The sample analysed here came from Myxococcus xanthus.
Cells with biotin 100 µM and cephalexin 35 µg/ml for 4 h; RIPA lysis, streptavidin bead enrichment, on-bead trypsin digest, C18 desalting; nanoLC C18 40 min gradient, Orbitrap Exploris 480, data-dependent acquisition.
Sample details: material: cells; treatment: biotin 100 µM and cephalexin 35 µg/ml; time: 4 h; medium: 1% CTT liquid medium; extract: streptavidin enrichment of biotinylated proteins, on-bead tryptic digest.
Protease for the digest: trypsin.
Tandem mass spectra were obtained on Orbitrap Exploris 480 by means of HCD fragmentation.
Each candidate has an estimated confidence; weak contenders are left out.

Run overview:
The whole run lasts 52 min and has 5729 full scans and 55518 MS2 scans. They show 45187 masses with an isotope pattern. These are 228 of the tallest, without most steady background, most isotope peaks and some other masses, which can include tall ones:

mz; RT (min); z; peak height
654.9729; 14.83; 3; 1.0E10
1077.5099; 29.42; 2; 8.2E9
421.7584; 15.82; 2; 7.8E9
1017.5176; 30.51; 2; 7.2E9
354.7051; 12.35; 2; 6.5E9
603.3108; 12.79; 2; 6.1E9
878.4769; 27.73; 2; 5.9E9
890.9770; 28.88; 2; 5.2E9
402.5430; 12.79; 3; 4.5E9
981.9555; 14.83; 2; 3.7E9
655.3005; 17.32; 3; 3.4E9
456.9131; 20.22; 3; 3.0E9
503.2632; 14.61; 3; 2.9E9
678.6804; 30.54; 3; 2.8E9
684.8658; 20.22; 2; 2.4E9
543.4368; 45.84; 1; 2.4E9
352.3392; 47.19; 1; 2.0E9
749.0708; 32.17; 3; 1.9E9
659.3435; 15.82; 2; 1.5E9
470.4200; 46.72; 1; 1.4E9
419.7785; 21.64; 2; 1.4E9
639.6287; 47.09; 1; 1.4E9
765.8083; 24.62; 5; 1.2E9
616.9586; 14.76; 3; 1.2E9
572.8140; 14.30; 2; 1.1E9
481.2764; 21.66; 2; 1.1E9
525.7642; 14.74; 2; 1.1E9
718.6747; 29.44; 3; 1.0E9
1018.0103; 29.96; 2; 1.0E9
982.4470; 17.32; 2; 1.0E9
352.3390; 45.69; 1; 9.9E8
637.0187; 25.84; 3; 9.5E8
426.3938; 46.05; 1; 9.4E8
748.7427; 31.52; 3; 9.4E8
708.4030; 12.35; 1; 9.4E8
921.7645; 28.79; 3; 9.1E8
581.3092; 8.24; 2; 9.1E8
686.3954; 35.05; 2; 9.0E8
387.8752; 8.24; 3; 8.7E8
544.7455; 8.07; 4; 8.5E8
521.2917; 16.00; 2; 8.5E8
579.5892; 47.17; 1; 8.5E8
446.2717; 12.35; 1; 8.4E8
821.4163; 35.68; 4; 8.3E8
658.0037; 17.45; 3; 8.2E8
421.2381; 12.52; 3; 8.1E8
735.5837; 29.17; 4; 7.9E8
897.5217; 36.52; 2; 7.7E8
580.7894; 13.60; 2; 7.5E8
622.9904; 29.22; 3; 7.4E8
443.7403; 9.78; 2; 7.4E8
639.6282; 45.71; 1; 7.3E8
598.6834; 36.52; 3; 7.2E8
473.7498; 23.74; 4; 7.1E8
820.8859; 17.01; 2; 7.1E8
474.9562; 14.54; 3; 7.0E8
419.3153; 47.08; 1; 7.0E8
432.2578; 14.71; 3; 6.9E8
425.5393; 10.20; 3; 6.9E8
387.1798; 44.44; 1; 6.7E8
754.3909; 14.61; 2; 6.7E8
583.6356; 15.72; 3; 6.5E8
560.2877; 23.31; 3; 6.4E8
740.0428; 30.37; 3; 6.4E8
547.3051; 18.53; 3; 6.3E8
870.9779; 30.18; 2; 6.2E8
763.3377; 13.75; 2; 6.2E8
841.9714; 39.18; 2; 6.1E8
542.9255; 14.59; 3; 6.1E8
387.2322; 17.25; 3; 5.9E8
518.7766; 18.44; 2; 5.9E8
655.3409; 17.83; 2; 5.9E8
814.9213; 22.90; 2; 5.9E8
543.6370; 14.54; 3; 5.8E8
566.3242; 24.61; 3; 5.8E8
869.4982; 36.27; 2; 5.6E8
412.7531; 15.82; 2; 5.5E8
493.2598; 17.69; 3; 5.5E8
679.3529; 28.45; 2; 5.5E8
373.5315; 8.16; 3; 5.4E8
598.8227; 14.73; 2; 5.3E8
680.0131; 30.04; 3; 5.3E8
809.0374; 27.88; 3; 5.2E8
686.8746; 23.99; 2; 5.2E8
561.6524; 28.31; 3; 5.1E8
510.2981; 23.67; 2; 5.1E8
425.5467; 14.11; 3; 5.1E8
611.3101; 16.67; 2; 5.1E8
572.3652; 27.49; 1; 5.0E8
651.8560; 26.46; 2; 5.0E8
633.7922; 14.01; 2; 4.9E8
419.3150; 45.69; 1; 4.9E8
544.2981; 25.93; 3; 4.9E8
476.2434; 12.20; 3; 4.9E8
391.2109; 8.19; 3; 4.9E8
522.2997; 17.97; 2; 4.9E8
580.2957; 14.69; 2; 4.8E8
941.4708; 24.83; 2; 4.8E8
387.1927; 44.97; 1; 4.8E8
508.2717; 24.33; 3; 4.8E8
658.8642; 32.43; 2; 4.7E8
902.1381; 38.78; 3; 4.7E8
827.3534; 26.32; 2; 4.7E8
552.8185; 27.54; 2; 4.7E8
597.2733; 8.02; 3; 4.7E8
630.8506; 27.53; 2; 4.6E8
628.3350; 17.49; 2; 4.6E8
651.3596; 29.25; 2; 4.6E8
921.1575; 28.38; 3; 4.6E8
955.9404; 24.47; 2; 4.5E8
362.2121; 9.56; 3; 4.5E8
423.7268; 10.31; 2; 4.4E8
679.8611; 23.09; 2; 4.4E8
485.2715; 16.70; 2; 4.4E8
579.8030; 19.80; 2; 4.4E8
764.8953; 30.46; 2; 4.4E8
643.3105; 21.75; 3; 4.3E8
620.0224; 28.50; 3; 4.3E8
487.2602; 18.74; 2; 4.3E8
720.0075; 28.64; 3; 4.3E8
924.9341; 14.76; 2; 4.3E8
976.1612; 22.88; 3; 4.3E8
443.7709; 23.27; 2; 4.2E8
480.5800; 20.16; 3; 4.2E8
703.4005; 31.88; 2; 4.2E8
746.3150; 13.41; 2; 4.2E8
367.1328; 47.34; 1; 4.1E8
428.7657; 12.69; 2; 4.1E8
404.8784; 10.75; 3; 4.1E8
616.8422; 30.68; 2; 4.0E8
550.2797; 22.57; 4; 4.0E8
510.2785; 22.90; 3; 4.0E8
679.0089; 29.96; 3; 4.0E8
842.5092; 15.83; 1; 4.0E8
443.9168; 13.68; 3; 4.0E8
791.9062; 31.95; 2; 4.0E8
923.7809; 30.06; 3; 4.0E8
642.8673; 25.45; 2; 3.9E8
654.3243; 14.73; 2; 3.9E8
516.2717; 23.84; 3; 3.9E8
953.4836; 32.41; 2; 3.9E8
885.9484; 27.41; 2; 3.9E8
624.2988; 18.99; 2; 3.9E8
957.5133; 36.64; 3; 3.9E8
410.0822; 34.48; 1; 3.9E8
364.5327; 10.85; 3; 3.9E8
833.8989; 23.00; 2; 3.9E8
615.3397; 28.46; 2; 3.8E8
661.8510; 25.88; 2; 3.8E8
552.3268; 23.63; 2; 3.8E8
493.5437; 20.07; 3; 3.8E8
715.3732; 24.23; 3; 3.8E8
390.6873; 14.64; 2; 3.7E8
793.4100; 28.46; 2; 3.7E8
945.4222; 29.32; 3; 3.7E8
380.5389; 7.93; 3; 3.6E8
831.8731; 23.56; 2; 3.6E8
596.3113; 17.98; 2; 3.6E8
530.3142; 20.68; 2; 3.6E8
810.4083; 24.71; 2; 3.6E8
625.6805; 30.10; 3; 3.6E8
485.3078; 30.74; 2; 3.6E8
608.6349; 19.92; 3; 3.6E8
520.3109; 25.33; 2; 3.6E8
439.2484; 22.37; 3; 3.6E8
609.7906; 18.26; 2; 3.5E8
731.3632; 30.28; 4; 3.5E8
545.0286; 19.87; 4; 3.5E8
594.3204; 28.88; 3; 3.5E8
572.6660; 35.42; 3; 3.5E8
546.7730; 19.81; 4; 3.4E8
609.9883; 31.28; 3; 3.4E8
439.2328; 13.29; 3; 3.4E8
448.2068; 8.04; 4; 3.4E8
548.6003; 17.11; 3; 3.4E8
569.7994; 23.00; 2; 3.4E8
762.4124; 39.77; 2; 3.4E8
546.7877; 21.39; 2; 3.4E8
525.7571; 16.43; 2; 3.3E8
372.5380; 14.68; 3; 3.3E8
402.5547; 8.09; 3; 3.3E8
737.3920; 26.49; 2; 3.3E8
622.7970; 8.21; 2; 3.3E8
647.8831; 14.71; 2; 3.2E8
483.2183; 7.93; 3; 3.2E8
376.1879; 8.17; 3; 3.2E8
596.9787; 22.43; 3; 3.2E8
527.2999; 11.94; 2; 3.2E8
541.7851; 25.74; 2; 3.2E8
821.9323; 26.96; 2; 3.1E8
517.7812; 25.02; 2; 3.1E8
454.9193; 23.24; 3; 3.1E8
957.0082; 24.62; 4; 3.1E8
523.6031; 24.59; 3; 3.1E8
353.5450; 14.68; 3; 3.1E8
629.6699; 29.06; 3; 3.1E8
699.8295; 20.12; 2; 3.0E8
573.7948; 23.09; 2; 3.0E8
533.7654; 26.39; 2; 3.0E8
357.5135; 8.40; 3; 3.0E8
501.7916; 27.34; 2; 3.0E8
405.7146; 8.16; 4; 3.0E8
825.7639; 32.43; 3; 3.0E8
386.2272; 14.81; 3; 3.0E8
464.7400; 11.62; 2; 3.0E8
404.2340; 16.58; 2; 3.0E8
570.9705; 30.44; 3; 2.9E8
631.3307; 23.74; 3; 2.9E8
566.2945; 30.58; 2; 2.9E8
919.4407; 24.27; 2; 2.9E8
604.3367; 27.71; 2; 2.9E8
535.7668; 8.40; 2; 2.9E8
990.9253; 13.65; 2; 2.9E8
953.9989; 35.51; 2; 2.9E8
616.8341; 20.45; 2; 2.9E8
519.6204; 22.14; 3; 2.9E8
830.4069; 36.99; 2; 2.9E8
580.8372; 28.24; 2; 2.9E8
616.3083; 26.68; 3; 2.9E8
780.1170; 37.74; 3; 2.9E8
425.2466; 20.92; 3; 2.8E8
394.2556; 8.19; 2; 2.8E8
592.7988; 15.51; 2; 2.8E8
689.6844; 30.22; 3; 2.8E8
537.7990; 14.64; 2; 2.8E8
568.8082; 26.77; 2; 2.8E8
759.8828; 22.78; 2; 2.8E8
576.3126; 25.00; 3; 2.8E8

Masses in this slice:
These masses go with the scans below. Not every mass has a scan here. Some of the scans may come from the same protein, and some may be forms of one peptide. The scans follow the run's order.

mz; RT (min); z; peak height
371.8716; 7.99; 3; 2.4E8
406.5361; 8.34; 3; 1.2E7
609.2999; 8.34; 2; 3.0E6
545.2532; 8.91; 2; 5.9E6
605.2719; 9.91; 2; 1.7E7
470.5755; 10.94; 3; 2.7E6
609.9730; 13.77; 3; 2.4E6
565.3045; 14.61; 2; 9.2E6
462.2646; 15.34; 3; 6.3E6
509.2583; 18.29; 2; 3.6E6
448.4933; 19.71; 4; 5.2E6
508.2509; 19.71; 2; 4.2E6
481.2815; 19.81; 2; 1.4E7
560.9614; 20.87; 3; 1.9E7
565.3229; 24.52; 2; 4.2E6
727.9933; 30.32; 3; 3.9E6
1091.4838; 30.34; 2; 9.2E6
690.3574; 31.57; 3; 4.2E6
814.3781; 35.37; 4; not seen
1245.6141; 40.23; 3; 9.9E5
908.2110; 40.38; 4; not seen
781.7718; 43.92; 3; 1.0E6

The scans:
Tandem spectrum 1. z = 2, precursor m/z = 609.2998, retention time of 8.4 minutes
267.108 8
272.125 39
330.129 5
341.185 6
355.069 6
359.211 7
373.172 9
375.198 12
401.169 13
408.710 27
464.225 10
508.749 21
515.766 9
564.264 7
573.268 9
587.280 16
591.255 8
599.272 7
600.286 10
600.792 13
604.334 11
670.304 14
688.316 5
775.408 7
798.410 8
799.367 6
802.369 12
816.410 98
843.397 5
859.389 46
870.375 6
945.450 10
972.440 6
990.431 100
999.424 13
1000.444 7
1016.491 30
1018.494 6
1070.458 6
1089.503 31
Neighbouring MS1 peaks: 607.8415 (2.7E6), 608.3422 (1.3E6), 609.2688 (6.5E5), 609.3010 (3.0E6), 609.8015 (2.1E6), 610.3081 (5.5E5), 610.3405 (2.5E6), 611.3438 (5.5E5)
First choice: KVMGGGTPDEAR
Posterior probability: 0.99
Protein: glutathione transferase (MXAN_1427, Q1DCD9)
What each peak is:
267.108 8 ?
272.125 39 ?
330.129 5 ?
341.185 6 ?
355.069 6 ?
359.211 7 b3
373.172 9 y7++
375.198 12 y3
401.169 13 ?
408.710 27 ?
464.225 10 ?
508.749 21 ?
515.766 9 ?
564.264 7 ?
573.268 9 ?
587.280 16 y5
591.255 8 ?
599.272 7 ?
600.286 10 p-H2O++
600.792 13 p-NH3++
604.334 11 ?
670.304 14 y6-H2O
688.316 5 y6
775.408 7 ?
798.410 8 ?
799.367 6 ?
802.369 12 y8
816.410 98 ?
843.397 5 b9
859.389 46 y9
870.375 6 ?
945.450 10 ?
972.440 6 b10
990.431 100 y10
999.424 13 ?
1000.444 7 ?
1016.491 30 ?
1018.494 6 ?
1070.458 6 ?
1089.503 31 y11

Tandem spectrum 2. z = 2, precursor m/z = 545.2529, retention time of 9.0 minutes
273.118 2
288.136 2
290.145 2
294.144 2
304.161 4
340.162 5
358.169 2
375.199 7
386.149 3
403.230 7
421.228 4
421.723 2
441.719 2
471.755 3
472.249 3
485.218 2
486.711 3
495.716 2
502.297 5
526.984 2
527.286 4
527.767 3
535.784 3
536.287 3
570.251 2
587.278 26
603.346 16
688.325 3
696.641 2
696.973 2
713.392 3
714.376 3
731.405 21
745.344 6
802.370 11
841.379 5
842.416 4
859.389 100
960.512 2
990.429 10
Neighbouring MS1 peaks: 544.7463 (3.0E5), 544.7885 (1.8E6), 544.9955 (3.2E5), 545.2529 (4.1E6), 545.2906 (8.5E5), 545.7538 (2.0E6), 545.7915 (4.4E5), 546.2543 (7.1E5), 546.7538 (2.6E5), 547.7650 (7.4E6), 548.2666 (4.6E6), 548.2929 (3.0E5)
Compared with scan 1, this peptide measures about 128.09 Da lighter. Shared peaks include scan 1's y3, y5, y6, y8, y9 and y10.
First choice: VMGGGTPDEAR
Posterior probability: 0.99
Protein: glutathione transferase (MXAN_1427, Q1DCD9)
What each peak is:
273.118 2 int(GGGT)
288.136 2 b3
290.145 2 ?
294.144 2 y5++
304.161 4 ?
340.162 5 ?
358.169 2 y3-NH3
375.199 7 y3
386.149 3 ?
403.230 7 ?
421.228 4 ?
421.723 2 ?
441.719 2 ?
471.755 3 ?
472.249 3 ?
485.218 2 b6-H2O
486.711 3 y10-H2O++
495.716 2 y10++
502.297 5 ?
526.984 2 ?
527.286 4 ?
527.767 3 ?
535.784 3 ?
536.287 3 ?
570.251 2 y5-NH3
587.278 26 y5
603.346 16 ?
688.325 3 y6
696.641 2 ?
696.973 2 ?
713.392 3 ?
714.376 3 ?
731.405 21 ?
745.344 6 y7
802.370 11 y8
841.379 5 y9-H2O
842.416 4 ?
859.389 100 y9
960.512 2 ?
990.429 10 y10
Probable co-eluting peptide: GATQQTVVER [z=2] - y2 304.161, y3 403.230, y4 502.297, y5 603.346, y6 731.405, y8 960.512

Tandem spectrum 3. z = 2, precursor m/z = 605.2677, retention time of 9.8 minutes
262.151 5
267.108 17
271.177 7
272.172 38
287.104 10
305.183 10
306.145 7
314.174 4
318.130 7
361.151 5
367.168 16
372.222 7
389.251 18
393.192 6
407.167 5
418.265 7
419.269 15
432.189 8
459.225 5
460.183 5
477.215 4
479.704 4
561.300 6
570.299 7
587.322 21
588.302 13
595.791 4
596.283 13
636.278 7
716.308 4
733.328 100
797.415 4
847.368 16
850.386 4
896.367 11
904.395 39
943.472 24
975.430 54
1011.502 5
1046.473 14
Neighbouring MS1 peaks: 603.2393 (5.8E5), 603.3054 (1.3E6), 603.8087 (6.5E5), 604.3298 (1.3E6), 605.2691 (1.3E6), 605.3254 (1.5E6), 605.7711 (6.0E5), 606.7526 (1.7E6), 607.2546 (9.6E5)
First choice: YAAGNPNEMSR
Posterior probability: 0.99
Protein: MJ0042 family finger-like domain/tetratricopeptide repeat protein (MXAN_1942, Q1DAZ3)
What each peak is:
262.151 5 y2
267.108 17 ?
271.177 7 ?
272.172 38 ?
287.104 10 ?
305.183 10 ?
306.145 7 b3
314.174 4 ?
318.130 7 ?
361.151 5 ?
367.168 16 y6++
372.222 7 ?
389.251 18 ?
393.192 6 y3
407.167 5 ?
418.265 7 ?
419.269 15 ?
432.189 8 ?
459.225 5 ?
460.183 5 b5-NH3
477.215 4 b5
479.704 4 y9-NH3++
561.300 6 ?
570.299 7 ?
587.322 21 ?
588.302 13 ?
595.791 4 ?
596.283 13 ?
636.278 7 y5
716.308 4 y6-NH3
733.328 100 y6
797.415 4 ?
847.368 16 y7
850.386 4 ?
896.367 11 ?
904.395 39 y8
943.472 24 ?
975.430 54 y9
1011.502 5 ?
1046.473 14 y10

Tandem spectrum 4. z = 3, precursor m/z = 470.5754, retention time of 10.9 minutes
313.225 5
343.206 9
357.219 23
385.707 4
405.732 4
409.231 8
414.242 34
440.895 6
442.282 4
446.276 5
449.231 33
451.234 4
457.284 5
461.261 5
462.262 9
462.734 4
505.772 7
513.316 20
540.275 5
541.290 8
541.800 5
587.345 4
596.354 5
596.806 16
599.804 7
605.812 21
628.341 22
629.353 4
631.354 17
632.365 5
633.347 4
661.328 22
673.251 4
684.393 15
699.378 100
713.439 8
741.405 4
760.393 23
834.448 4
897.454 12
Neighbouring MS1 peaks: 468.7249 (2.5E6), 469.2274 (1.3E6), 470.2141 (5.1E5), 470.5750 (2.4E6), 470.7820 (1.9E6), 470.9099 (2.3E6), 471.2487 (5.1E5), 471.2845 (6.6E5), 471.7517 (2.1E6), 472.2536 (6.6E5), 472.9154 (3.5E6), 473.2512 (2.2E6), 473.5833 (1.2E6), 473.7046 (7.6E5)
First choice: AQEAIHEGQSLAR
Posterior probability: 0.99
Protein: Chaperone protein ClpB (clpB, Q1D277)
What each peak is:
313.225 5 ?
343.206 9 ?
357.219 23 ?
385.707 4 ?
405.732 4 ?
409.231 8 ?
414.242 34 ?
440.895 6 ?
442.282 4 ?
446.276 5 y4
449.231 33 y8++
451.234 4 ?
457.284 5 ?
461.261 5 ?
462.262 9 ?
462.734 4 ?
505.772 7 y9++
513.316 20 ?
540.275 5 ?
541.290 8 y10++
541.800 5 ?
587.345 4 ?
596.354 5 ?
596.806 16 y11-H2O++
599.804 7 ?
605.812 21 y11++
628.341 22 ?
629.353 4 ?
631.354 17 y6
632.365 5 ?
633.347 4 ?
661.328 22 y12-NH3++
673.251 4 ?
684.393 15 ?
699.378 100 ?
713.439 8 ?
741.405 4 ?
760.393 23 y7
834.448 4 ?
897.454 12 y8
Probable co-eluting peptide: LKADGIPAR [z=2] - b3 313.225, y3 343.206, y5 513.316, y6 628.341, y7 699.378

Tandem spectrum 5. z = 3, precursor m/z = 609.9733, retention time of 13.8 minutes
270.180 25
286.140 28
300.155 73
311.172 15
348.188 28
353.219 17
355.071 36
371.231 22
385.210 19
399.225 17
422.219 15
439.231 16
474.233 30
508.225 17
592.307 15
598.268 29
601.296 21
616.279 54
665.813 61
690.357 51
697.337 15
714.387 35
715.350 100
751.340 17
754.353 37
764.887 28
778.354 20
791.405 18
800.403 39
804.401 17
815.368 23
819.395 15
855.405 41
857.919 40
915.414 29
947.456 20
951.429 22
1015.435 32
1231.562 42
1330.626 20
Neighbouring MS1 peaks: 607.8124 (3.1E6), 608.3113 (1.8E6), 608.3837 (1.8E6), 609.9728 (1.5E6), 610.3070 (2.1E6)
First choice: IDAVVVSTQHSDEVSNK
Posterior probability: 0.99
Protein: S-adenosylmethionine synthase (metK, Q1CY83)
What each peak is:
270.180 25 int(AVV)
286.140 28 int(DAV)
300.155 73 b3
311.172 15 ?
348.188 28 y3
353.219 17 ?
355.071 36 ?
371.231 22 a4
385.210 19 int(DAVV)
399.225 17 b4
422.219 15 ?
439.231 16 ?
474.233 30 ?
508.225 17 ?
592.307 15 ?
598.268 29 ?
601.296 21 ?
616.279 54 y11++
665.813 61 y12++
690.357 51 ?
697.337 15 ?
714.387 35 ?
715.350 100 y13++
751.340 17 ?
754.353 37 ?
764.887 28 y14++
778.354 20 y7
791.405 18 y15-H2O++
800.403 39 y15++
804.401 17 ?
815.368 23 ?
819.395 15 ?
855.405 41 ?
857.919 40 y16++
915.414 29 y8
947.456 20 ?
951.429 22 ?
1015.435 32 ?
1231.562 42 y11
1330.626 20 y12
Probable co-eluting peptide: TTC[Carbamidomethyl]TGVEM[Oxidation]FR [z=2] - y4 598.268, y5 697.337, y6 754.353, y7 855.405, y8 1015.435

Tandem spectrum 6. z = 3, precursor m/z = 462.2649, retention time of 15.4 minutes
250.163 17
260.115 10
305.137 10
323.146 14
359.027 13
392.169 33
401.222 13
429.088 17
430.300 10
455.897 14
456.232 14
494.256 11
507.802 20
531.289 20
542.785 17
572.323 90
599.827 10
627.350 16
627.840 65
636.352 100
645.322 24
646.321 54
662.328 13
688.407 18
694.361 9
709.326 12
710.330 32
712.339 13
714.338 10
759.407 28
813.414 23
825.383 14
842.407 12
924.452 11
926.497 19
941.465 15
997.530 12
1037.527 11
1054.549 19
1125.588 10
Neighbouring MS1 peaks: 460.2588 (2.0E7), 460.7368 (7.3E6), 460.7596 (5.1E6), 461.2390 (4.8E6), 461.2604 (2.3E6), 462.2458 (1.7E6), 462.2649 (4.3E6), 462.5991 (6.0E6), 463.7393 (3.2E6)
First choice: IQEAIREDVIAK
Posterior probability: 0.90
Protein: S-adenosylmethionine synthase (metK, Q1CY83)
What each peak is:
250.163 17 ?
260.115 10 ?
305.137 10 ?
323.146 14 ?
359.027 13 ?
392.169 33 ?
401.222 13 ?
429.088 17 ?
430.300 10 y4
455.897 14 ?
456.232 14 ?
494.256 11 ?
507.802 20 y9++
531.289 20 ?
542.785 17 ?
572.323 90 y10++
599.827 10 ?
627.350 16 y11-H2O++
627.840 65 y11-NH3++
636.352 100 y11++
645.322 24 ?
646.321 54 ?
662.328 13 ?
688.407 18 ?
694.361 9 ?
709.326 12 ?
710.330 32 ?
712.339 13 ?
714.338 10 ?
759.407 28 ?
813.414 23 ?
825.383 14 ?
842.407 12 ?
924.452 11 ?
926.497 19 ?
941.465 15 ?
997.530 12 ?
1037.527 11 b9-NH3
1054.549 19 b9
1125.588 10 ?

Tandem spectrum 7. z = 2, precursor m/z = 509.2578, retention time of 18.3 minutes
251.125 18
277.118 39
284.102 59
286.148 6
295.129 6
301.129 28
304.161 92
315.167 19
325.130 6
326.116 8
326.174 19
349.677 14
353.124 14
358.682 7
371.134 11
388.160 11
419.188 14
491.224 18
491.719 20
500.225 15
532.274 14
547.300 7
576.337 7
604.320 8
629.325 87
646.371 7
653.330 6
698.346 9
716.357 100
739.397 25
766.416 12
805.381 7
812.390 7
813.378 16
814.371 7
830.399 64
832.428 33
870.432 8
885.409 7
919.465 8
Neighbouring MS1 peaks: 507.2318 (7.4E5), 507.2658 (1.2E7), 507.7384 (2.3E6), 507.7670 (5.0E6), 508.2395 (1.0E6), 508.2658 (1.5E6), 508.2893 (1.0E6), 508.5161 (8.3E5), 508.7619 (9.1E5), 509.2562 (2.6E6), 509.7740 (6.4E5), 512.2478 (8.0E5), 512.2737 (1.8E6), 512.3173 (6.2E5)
First choice: FMYSAGTLK
Posterior probability: 0.90
Protein: Uncharacterized protein (BHS09_04940, A0AAE6KQS8)
What each peak is:
251.125 18 a2
277.118 39 ?
284.102 59 ?
286.148 6 ?
295.129 6 ?
301.129 28 ?
304.161 92 ?
315.167 19 ?
325.130 6 ?
326.116 8 ?
326.174 19 ?
349.677 14 ?
353.124 14 ?
358.682 7 ?
371.134 11 ?
388.160 11 ?
419.188 14 ?
491.224 18 ?
491.719 20 ?
500.225 15 ?
532.274 14 ?
547.300 7 ?
576.337 7 y6
604.320 8 ?
629.325 87 ?
646.371 7 ?
653.330 6 ?
698.346 9 ?
716.357 100 ?
739.397 25 y7
766.416 12 ?
805.381 7 ?
812.390 7 ?
813.378 16 ?
814.371 7 ?
830.399 64 ?
832.428 33 ?
870.432 8 y8
885.409 7 ?
919.465 8 ?

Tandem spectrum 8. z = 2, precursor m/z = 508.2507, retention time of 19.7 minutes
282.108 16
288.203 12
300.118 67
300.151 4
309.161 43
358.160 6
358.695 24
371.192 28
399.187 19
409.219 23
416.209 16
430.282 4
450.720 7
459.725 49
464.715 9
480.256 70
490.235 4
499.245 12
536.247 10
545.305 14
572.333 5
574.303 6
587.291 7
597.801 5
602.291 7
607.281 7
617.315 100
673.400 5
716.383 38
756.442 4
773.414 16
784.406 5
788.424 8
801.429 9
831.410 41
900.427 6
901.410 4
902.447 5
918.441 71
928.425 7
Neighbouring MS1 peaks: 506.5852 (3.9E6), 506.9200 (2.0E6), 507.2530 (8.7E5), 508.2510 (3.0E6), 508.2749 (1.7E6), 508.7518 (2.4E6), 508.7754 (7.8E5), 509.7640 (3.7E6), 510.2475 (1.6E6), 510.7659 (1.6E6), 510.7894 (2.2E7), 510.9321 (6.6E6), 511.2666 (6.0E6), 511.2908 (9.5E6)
First choice: PSDVHAYAR
Posterior probability: 0.99
Protein: glutathione transferase (MXAN_1427, Q1DCD9)
What each peak is:
282.108 16 b3-H2O
288.203 12 ?
300.118 67 b3
300.151 4 ?
309.161 43 y5++
358.160 6 ?
358.695 24 y6++
371.192 28 a4
399.187 19 b4
409.219 23 y3
416.209 16 y7++
430.282 4 ?
450.720 7 y8-H2O++
459.725 49 y8++
464.715 9 ?
480.256 70 y4
490.235 4 ?
499.245 12 p-H2O++
536.247 10 b5
545.305 14 ?
572.333 5 ?
574.303 6 ?
587.291 7 ?
597.801 5 ?
602.291 7 ?
607.281 7 b6
617.315 100 y5
673.400 5 ?
716.383 38 y6
756.442 4 ?
773.414 16 ?
784.406 5 ?
788.424 8 ?
801.429 9 ?
831.410 41 y7
900.427 6 y8-H2O
901.410 4 y8-NH3
902.447 5 ?
918.441 71 y8
928.425 7 ?

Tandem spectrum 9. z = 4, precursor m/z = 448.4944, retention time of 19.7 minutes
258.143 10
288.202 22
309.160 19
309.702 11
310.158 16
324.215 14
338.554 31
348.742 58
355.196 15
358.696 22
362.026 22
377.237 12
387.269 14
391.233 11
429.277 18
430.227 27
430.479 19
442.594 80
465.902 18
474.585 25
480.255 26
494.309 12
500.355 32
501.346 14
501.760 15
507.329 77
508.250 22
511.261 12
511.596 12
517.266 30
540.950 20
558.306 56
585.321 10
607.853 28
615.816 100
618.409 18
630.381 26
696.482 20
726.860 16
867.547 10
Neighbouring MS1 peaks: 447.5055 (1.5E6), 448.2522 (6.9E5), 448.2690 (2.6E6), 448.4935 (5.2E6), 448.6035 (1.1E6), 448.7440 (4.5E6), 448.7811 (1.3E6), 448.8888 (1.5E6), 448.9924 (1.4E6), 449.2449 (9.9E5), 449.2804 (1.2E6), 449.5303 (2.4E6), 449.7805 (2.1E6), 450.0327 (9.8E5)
First choice: KLPGPSLT[Dehydrated]PSDVHAYAR
Posterior probability: 0.20
Alternative assignments: KLPGPS[Dehydrated]LTPSDVHAYAR, probability 0.15
Protein: glutathione transferase (MXAN_1427, Q1DCD9), if the peptide is right
What each peak is under the best match:
258.143 10 ?
288.202 22 ?
309.160 19 y5++
309.702 11 ?
310.158 16 ?
324.215 14 ?
338.554 31 ?
348.742 58 ?
355.196 15 ?
358.696 22 y6++
362.026 22 ?
377.237 12 ?
387.269 14 ?
391.233 11 ?
429.277 18 ?
430.227 27 ?
430.479 19 ?
442.594 80 ?
465.902 18 y13+++
474.585 25 ?
480.255 26 y4
494.309 12 ?
500.355 32 ?
501.346 14 ?
501.760 15 ?
507.329 77 ?
508.250 22 y9++
511.261 12 ?
511.596 12 ?
517.266 30 y15+++
540.950 20 ?
558.306 56 ?
585.321 10 ?
607.853 28 ?
615.816 100 ?
618.409 18 ?
630.381 26 ?
696.482 20 ?
726.860 16 y14++
867.547 10 ?

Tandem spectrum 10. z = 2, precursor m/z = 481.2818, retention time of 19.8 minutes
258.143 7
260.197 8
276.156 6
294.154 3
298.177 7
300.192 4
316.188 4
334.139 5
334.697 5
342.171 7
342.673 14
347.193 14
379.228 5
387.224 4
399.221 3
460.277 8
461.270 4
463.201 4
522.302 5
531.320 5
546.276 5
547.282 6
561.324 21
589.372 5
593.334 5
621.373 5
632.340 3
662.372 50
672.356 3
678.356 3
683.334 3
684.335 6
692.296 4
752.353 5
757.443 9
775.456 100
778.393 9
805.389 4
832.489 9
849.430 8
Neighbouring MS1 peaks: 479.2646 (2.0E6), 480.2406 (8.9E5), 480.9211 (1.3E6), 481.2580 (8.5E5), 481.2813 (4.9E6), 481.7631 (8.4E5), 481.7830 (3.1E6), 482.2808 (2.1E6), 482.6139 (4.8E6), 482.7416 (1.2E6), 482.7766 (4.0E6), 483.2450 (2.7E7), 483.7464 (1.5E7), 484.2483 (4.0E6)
First choice: SVLTTLAEK
Posterior probability: 0.99
Protein: glutathione transferase (MXAN_1427, Q1DCD9)
What each peak is:
258.143 7 y2-H2O
260.197 8 ?
276.156 6 y2
294.154 3 ?
298.177 7 int(LTT-H2O)
300.192 4 b3
316.188 4 int(LTT)
334.139 5 ?
334.697 5 ?
342.171 7 ?
342.673 14 ?
347.193 14 y3
379.228 5 y7-H2O++
387.224 4 int(TTLA)
399.221 3 ?
460.277 8 y4
461.270 4 ?
463.201 4 ?
522.302 5 ?
531.320 5 ?
546.276 5 ?
547.282 6 ?
561.324 21 y5
589.372 5 ?
593.334 5 ?
621.373 5 ?
632.340 3 ?
662.372 50 y6
672.356 3 ?
678.356 3 ?
683.334 3 ?
684.335 6 ?
692.296 4 ?
752.353 5 ?
757.443 9 y7-H2O
775.456 100 y7
778.393 9 ?
805.389 4 ?
832.489 9 ?
849.430 8 ?

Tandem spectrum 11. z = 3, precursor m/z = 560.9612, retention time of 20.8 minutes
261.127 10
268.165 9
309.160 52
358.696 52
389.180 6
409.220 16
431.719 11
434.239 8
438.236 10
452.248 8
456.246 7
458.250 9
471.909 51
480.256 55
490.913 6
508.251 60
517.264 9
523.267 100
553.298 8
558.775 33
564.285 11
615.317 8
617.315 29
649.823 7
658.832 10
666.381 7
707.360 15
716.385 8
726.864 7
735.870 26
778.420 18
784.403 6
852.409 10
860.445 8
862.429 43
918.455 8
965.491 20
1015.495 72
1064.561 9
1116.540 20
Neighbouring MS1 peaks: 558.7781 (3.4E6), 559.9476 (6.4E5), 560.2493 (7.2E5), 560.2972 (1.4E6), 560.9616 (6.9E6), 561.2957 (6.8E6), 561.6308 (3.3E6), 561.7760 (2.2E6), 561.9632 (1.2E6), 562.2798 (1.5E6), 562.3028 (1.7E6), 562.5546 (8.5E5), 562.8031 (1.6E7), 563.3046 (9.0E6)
Against scan 8, this peptide measures about 665.37 Da heavier. Shared peaks include that scan's y3, y4, y5, y5++, y6 and y6++. Moved by the same mass: that scan's b3 to 965.491 (b10 here), b4 to 1064.561 (b11 here).
First choice: LPGPSLTPSDVHAYAR
Posterior probability: 0.99
Protein: glutathione transferase (MXAN_1427, Q1DCD9)
What each peak is:
261.127 10 ?
268.165 9 b3
309.160 52 y5++
358.696 52 y6++
389.180 6 ?
409.220 16 y3
431.719 11 ?
434.239 8 b5-H2O
438.236 10 ?
452.248 8 b5
456.246 7 ?
458.250 9 ?
471.909 51 y13+++
480.256 55 y4
490.913 6 y14+++
508.251 60 y9++
517.264 9 ?
523.267 100 y15+++
553.298 8 int(PGPSLT)
558.775 33 y10++
564.285 11 ?
615.317 8 y11++
617.315 29 y5
649.823 7 y12-H2O++
658.832 10 y12++
666.381 7 b7
707.360 15 y13++
716.385 8 y6
726.864 7 y14-H2O++
735.870 26 y14++
778.420 18 ?
784.403 6 y15++
852.409 10 ?
860.445 8 ?
862.429 43 ?
918.455 8 ?
965.491 20 b10
1015.495 72 y9
1064.561 9 b11
1116.540 20 y10

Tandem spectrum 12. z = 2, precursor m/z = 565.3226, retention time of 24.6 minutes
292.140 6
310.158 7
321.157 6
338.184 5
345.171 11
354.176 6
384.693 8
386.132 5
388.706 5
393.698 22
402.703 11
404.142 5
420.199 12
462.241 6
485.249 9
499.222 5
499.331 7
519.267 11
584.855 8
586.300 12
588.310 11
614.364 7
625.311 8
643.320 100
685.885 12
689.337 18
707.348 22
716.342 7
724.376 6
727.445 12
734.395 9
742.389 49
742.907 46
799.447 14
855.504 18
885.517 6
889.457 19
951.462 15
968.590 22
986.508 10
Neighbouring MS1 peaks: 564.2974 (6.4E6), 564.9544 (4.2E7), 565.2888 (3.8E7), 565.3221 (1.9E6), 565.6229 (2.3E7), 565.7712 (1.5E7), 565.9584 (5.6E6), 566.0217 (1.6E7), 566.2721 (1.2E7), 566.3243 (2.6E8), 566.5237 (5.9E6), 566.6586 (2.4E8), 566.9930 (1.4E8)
First choice: MIALLPTSGAR
Posterior probability: 0.60
Protein: arsenite-transporting ATPase (MXAN_4294, Q1D4F4), if the peptide is right
What each peak is:
292.140 6 ?
310.158 7 ?
321.157 6 ?
338.184 5 ?
345.171 11 ?
354.176 6 ?
384.693 8 ?
386.132 5 ?
388.706 5 ?
393.698 22 ?
402.703 11 ?
404.142 5 ?
420.199 12 ?
462.241 6 ?
485.249 9 ?
499.222 5 ?
499.331 7 ?
519.267 11 ?
584.855 8 ?
586.300 12 ?
588.310 11 y6
614.364 7 ?
625.311 8 ?
643.320 100 ?
685.885 12 ?
689.337 18 ?
707.348 22 ?
716.342 7 ?
724.376 6 ?
727.445 12 ?
734.395 9 ?
742.389 49 ?
742.907 46 ?
799.447 14 ?
855.504 18 ?
885.517 6 y9
889.457 19 ?
951.462 15 ?
968.590 22 ?
986.508 10 ?
Probable co-eluting peptide: VLNSDSILQIDRVPK [z=3] - y5 614.364, y6 727.445, y7 855.504, y8 968.590

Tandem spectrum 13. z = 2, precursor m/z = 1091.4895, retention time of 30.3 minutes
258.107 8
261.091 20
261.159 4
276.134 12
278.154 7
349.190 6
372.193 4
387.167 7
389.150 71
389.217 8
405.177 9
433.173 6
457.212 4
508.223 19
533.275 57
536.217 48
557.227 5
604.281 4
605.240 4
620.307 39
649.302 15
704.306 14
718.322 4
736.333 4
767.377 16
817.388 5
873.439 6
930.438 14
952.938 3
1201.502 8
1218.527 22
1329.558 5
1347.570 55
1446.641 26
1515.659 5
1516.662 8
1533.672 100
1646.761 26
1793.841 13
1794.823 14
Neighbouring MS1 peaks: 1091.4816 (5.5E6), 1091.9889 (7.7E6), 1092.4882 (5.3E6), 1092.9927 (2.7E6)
First choice: MEQFISVEQC[Carbamidomethyl]YFSPSAMK
Posterior probability: 0.99
Protein: glutathione transferase (MXAN_1427, Q1DCD9)
What each peak is:
258.107 8 int(EQ)
261.091 20 b2
261.159 4 int(FI)
276.134 12 int(QF)
278.154 7 y2
349.190 6 y3
372.193 4 ?
387.167 7 int(PSAM)
389.150 71 b3
389.217 8 int(QFI)
405.177 9 int(EQF)
433.173 6 ?
457.212 4 ?
508.223 19 a4
533.275 57 y5
536.217 48 b4
557.227 5 ?
604.281 4 ?
605.240 4 ?
620.307 39 y6
649.302 15 b5
704.306 14 ?
718.322 4 b6-H2O
736.333 4 b6
767.377 16 y7
817.388 5 b7-H2O
873.439 6 ?
930.438 14 y8
952.938 3 y16-NH3++
1201.502 8 y10-NH3
1218.527 22 y10
1329.558 5 y11-H2O
1347.570 55 y11
1446.641 26 y12
1515.659 5 y13-H2O
1516.662 8 y13-H2O 13C
1533.672 100 y13
1646.761 26 y14
1793.841 13 ?
1794.823 14 ?

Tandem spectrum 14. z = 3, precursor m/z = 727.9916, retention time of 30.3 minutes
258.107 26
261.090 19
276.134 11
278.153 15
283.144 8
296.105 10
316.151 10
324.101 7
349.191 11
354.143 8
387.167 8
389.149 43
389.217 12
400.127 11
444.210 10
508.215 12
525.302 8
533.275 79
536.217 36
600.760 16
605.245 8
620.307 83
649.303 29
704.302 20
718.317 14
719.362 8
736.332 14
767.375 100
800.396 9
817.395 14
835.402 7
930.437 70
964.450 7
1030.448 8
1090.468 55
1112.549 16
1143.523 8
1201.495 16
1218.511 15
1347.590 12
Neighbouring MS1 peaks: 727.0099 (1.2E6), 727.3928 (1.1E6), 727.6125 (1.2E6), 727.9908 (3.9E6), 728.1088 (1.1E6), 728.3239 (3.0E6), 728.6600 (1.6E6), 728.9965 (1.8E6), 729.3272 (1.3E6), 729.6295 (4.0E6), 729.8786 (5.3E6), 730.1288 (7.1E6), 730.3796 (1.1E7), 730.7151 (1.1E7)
The same neutral mass as scan 13, in a different charge state and at about the same time. Shared peaks include scan 13's b5, b6, y2, y3, y5, y6, y7 and y8.
First choice: MEQFISVEQC[Carbamidomethyl]YFSPSAMK
Posterior probability: 0.99
Protein: glutathione transferase (MXAN_1427, Q1DCD9)
What each peak is:
258.107 26 int(EQ)
261.090 19 b2
276.134 11 int(QF)
278.153 15 y2
283.144 8 ?
296.105 10 int(C[Carbamidomethyl]Y-CO)
316.151 10 int(SVE)
324.101 7 int(C[Carbamidomethyl]Y)
349.191 11 y3
354.143 8 ?
387.167 8 int(PSAM)
389.149 43 b3
389.217 12 int(QFI)
400.127 11 ?
444.210 10 int(SVEQ)
508.215 12 ?
525.302 8 ?
533.275 79 y5
536.217 36 b4
600.760 16 y10-H2O++
605.245 8 ?
620.307 83 y6
649.303 29 b5
704.302 20 ?
718.317 14 b6-H2O
719.362 8 ?
736.332 14 b6
767.375 100 y7
800.396 9 ?
817.395 14 b7-H2O
835.402 7 b7
930.437 70 y8
964.450 7 b8
1030.448 8 ?
1090.468 55 y9
1112.549 16 ?
1143.523 8 ?
1201.495 16 y10-NH3
1218.511 15 ?
1347.590 12 ?

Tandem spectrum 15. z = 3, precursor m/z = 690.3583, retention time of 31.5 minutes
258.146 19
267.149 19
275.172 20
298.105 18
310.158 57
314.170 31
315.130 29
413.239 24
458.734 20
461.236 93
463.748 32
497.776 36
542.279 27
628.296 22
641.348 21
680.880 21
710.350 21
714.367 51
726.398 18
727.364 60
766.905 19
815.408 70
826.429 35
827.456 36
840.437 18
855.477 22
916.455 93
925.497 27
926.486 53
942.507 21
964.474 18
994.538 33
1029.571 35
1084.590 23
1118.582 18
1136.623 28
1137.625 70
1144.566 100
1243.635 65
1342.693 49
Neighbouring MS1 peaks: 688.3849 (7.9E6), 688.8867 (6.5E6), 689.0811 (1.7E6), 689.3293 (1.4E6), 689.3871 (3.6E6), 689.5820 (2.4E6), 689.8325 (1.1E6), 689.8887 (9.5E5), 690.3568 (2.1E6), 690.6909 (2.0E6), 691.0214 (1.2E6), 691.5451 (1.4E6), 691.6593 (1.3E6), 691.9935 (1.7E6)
First choice: GQEAELVVVDLTK[Biotin]GEQK
Posterior probability: 0.90
Protein: glutathione transferase (MXAN_1427, Q1DCD9)
What each peak is:
258.146 19 y2-NH3
267.149 19 ?
275.172 20 y2
298.105 18 b3-NH3
310.158 57 ?
314.170 31 int(AEL)
315.130 29 b3
413.239 24 int(AELV)
458.734 20 y6++
461.236 93 y4
463.748 32 ?
497.776 36 ?
542.279 27 ?
628.296 22 b6
641.348 21 ?
680.880 21 ?
710.350 21 ?
714.367 51 ?
726.398 18 ?
727.364 60 b7
766.905 19 ?
815.408 70 y5
826.429 35 b8
827.456 36 ?
840.437 18 ?
855.477 22 ?
916.455 93 y6
925.497 27 b9
926.486 53 ?
942.507 21 y15++
964.474 18 ?
994.538 33 ?
1029.571 35 ?
1084.590 23 ?
1118.582 18 ?
1136.623 28 ?
1137.625 70 ?
1144.566 100 y8
1243.635 65 y9
1342.693 49 y10

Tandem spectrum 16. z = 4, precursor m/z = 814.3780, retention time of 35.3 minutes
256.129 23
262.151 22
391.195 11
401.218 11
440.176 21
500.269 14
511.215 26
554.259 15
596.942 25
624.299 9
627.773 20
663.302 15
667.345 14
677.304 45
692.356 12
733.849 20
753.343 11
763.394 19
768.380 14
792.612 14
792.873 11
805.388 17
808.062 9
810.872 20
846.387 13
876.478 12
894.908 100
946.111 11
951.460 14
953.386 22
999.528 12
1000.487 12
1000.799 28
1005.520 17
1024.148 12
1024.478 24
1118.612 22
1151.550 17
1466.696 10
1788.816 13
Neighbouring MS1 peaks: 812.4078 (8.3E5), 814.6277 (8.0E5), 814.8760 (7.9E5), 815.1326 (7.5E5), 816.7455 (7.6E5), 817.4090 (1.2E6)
First choice: SPAYMEHHPFGVIPAFEDDDGFKLYESR
Posterior probability: 0.99
Protein: glutathione transferase (MXAN_1427, Q1DCD9)
What each peak is:
256.129 23 b3
262.151 22 y2
391.195 11 y3
401.218 11 int(PFGV)
440.176 21 ?
500.269 14 y8++
511.215 26 ?
554.259 15 y4
596.942 25 y15+++
624.299 9 ?
627.773 20 b11++
663.302 15 ?
667.345 14 y5
677.304 45 b12++
692.356 12 ?
733.849 20 b13++
753.343 11 ?
763.394 19 ?
768.380 14 ?
792.612 14 ?
792.873 11 ?
805.388 17 ?
808.062 9 ?
810.872 20 y13++
846.387 13 y14++
876.478 12 ?
894.908 100 y15++
946.111 11 y24+++
951.460 14 y16++
953.386 22 b8
999.528 12 y8
1000.487 12 ?
1000.799 28 ?
1005.520 17 ?
1024.148 12 y26+++
1024.478 24 y26+++ 13C
1118.612 22 ?
1151.550 17 y20++
1466.696 10 b13
1788.816 13 y15

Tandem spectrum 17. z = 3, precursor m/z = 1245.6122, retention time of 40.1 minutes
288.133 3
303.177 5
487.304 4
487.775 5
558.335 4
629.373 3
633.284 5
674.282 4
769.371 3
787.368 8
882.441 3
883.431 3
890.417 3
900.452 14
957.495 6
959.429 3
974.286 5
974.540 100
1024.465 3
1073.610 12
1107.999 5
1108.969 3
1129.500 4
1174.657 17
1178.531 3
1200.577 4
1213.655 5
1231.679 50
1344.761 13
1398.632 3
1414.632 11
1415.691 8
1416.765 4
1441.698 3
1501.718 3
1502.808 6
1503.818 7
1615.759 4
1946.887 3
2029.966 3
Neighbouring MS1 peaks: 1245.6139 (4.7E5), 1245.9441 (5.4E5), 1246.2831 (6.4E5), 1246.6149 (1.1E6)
First choice: MLEDGQLLGNEDVSLDSETWSAIGTVPTFAAAIQR
Posterior probability: 0.90
Protein: MJ0042 family finger-like domain/tetratricopeptide repeat protein (MXAN_1942, Q1DAZ3)
What each peak is:
288.133 3 int(TW)
303.177 5 y2
487.304 4 y4
487.775 5 y9++
558.335 4 y5
629.373 3 y6
633.284 5 ?
674.282 4 b6
769.371 3 ?
787.368 8 b7
882.441 3 b8-H2O
883.431 3 b8-NH3
890.417 3 ?
900.452 14 b8
957.495 6 ?
959.429 3 ?
974.286 5 ?
974.540 100 y9
1024.465 3 ?
1073.610 12 y10
1107.999 5 ?
1108.969 3 ?
1129.500 4 ?
1174.657 17 y11
1178.531 3 ?
1200.577 4 ?
1213.655 5 ?
1231.679 50 y12
1344.761 13 y13
1398.632 3 ?
1414.632 11 ?
1415.691 8 ?
1416.765 4 ?
1441.698 3 ?
1501.718 3 ?
1502.808 6 ?
1503.818 7 ?
1615.759 4 ?
1946.887 3 ?
2029.966 3 ?

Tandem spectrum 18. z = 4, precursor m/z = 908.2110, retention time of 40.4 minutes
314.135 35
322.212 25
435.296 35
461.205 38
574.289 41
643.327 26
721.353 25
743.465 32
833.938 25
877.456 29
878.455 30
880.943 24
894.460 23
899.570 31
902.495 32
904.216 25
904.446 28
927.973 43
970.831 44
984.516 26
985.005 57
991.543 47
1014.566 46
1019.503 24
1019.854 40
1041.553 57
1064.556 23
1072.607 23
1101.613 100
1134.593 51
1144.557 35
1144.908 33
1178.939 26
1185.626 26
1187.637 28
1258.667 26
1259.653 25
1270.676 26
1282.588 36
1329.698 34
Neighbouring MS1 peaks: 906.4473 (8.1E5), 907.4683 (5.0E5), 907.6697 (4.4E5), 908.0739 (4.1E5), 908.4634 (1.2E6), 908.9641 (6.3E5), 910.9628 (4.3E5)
First choice: PTDFLFTSESVTEGHPDKIADQISDGVLDAIIAK
Posterior probability: 0.90
Protein: S-adenosylmethionine synthase (metK, Q1CY83)
What each peak is:
314.135 35 b3
322.212 25 ?
435.296 35 ?
461.205 38 b4
574.289 41 b5
643.327 26 ?
721.353 25 b6
743.465 32 y7
833.938 25 ?
877.456 29 ?
878.455 30 ?
880.943 24 ?
894.460 23 ?
899.570 31 y9
902.495 32 ?
904.216 25 ?
904.446 28 ?
927.973 43 ?
970.831 44 ?
984.516 26 ?
985.005 57 ?
991.543 47 y19++
1014.566 46 y10
1019.503 24 y29+++
1019.854 40 ?
1041.553 57 ?
1064.556 23 ?
1072.607 23 ?
1101.613 100 y11
1134.593 51 ?
1144.557 35 b21++
1144.908 33 ?
1178.939 26 ?
1185.626 26 ?
1187.637 28 ?
1258.667 26 ?
1259.653 25 ?
1270.676 26 ?
1282.588 36 ?
1329.698 34 ?

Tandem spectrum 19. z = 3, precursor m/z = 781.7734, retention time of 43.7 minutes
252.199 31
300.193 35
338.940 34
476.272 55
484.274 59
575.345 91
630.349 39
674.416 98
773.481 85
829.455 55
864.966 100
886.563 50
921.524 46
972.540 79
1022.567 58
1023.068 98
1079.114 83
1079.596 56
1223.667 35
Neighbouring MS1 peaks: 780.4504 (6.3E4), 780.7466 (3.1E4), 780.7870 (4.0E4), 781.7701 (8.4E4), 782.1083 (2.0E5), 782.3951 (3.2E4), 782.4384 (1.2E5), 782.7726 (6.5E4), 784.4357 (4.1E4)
First choice: SVLTTLAEKGQEAELVVVDLTK
Posterior probability: 0.90
Protein: glutathione transferase (MXAN_1427, Q1DCD9)
What each peak is:
252.199 31 ?
300.193 35 b3
338.940 34 ?
476.272 55 y4
484.274 59 b5-H2O
575.345 91 y5
630.349 39 ?
674.416 98 y6
773.481 85 y7
829.455 55 y15++
864.966 100 y16++
886.563 50 y8
921.524 46 y17++
972.540 79 ?
1022.567 58 y19++
1023.068 98 y19++ 13C
1079.114 83 y20++
1079.596 56 ?
1223.667 35 ?

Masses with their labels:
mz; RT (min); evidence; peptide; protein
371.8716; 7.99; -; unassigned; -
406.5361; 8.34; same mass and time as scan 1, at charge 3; KVMGGGTPDEAR; glutathione transferase (Q1DCD9)
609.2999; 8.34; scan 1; KVMGGGTPDEAR; glutathione transferase (Q1DCD9)
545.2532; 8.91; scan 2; VMGGGTPDEAR; glutathione transferase (Q1DCD9)
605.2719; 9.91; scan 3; YAAGNPNEMSR; MJ0042 family finger-like domain/tetratricopeptide repeat protein (Q1DAZ3)
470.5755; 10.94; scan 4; AQEAIHEGQSLAR; clpB
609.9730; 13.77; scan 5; IDAVVVSTQHSDEVSNK; metK
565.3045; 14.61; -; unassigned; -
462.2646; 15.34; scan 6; IQEAIREDVIAK; metK
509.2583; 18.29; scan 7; FMYSAGTLK; Uncharacterized protein (A0AAE6KQS8)
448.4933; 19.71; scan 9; KLPGPSLT[Dehydrated]PSDVHAYAR (only a guess); glutathione transferase (Q1DCD9), if the peptide is right
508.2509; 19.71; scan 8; PSDVHAYAR; glutathione transferase (Q1DCD9)
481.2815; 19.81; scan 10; SVLTTLAEK; glutathione transferase (Q1DCD9)
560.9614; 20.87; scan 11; LPGPSLTPSDVHAYAR; glutathione transferase (Q1DCD9)
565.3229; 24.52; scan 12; MIALLPTSGAR (uncertain); arsenite-transporting ATPase (Q1D4F4), if the peptide is right
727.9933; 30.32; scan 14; MEQFISVEQC[Carbamidomethyl]YFSPSAMK; glutathione transferase (Q1DCD9)
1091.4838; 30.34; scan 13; MEQFISVEQC[Carbamidomethyl]YFSPSAMK; glutathione transferase (Q1DCD9)
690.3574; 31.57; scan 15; GQEAELVVVDLTK[Biotin]GEQK; glutathione transferase (Q1DCD9)
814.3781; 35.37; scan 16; SPAYMEHHPFGVIPAFEDDDGFKLYESR; glutathione transferase (Q1DCD9)
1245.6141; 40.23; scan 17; MLEDGQLLGNEDVSLDSETWSAIGTVPTFAAAIQR; MJ0042 family finger-like domain/tetratricopeptide repeat protein (Q1DAZ3)
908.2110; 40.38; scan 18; PTDFLFTSESVTEGHPDKIADQISDGVLDAIIAK; metK
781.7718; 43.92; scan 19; SVLTTLAEKGQEAELVVVDLTK; glutathione transferase (Q1DCD9)

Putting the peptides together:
- Scans 1, 2, 8, 10, 11, 13, 14, 15, 16 and 19: 9 peptides of glutathione transferase (MXAN_1427, Q1DCD9). These scans cover residues 14-67, 77-110 and 119-130 of its 208 residues. Scan 9 may belong here too.
- Scans 3 and 17: 2 peptides of MJ0042 family finger-like domain/tetratricopeptide repeat protein (MXAN_1942, Q1DAZ3). These scans cover residues 736-770 and 931-941 of its 1628 residues.
- Scans 5, 6 and 18: 3 peptides of S-adenosylmethionine synthase (metK, Q1CY83). These scans cover residues 2-35, 179-195 and 197-208 of its 396 residues.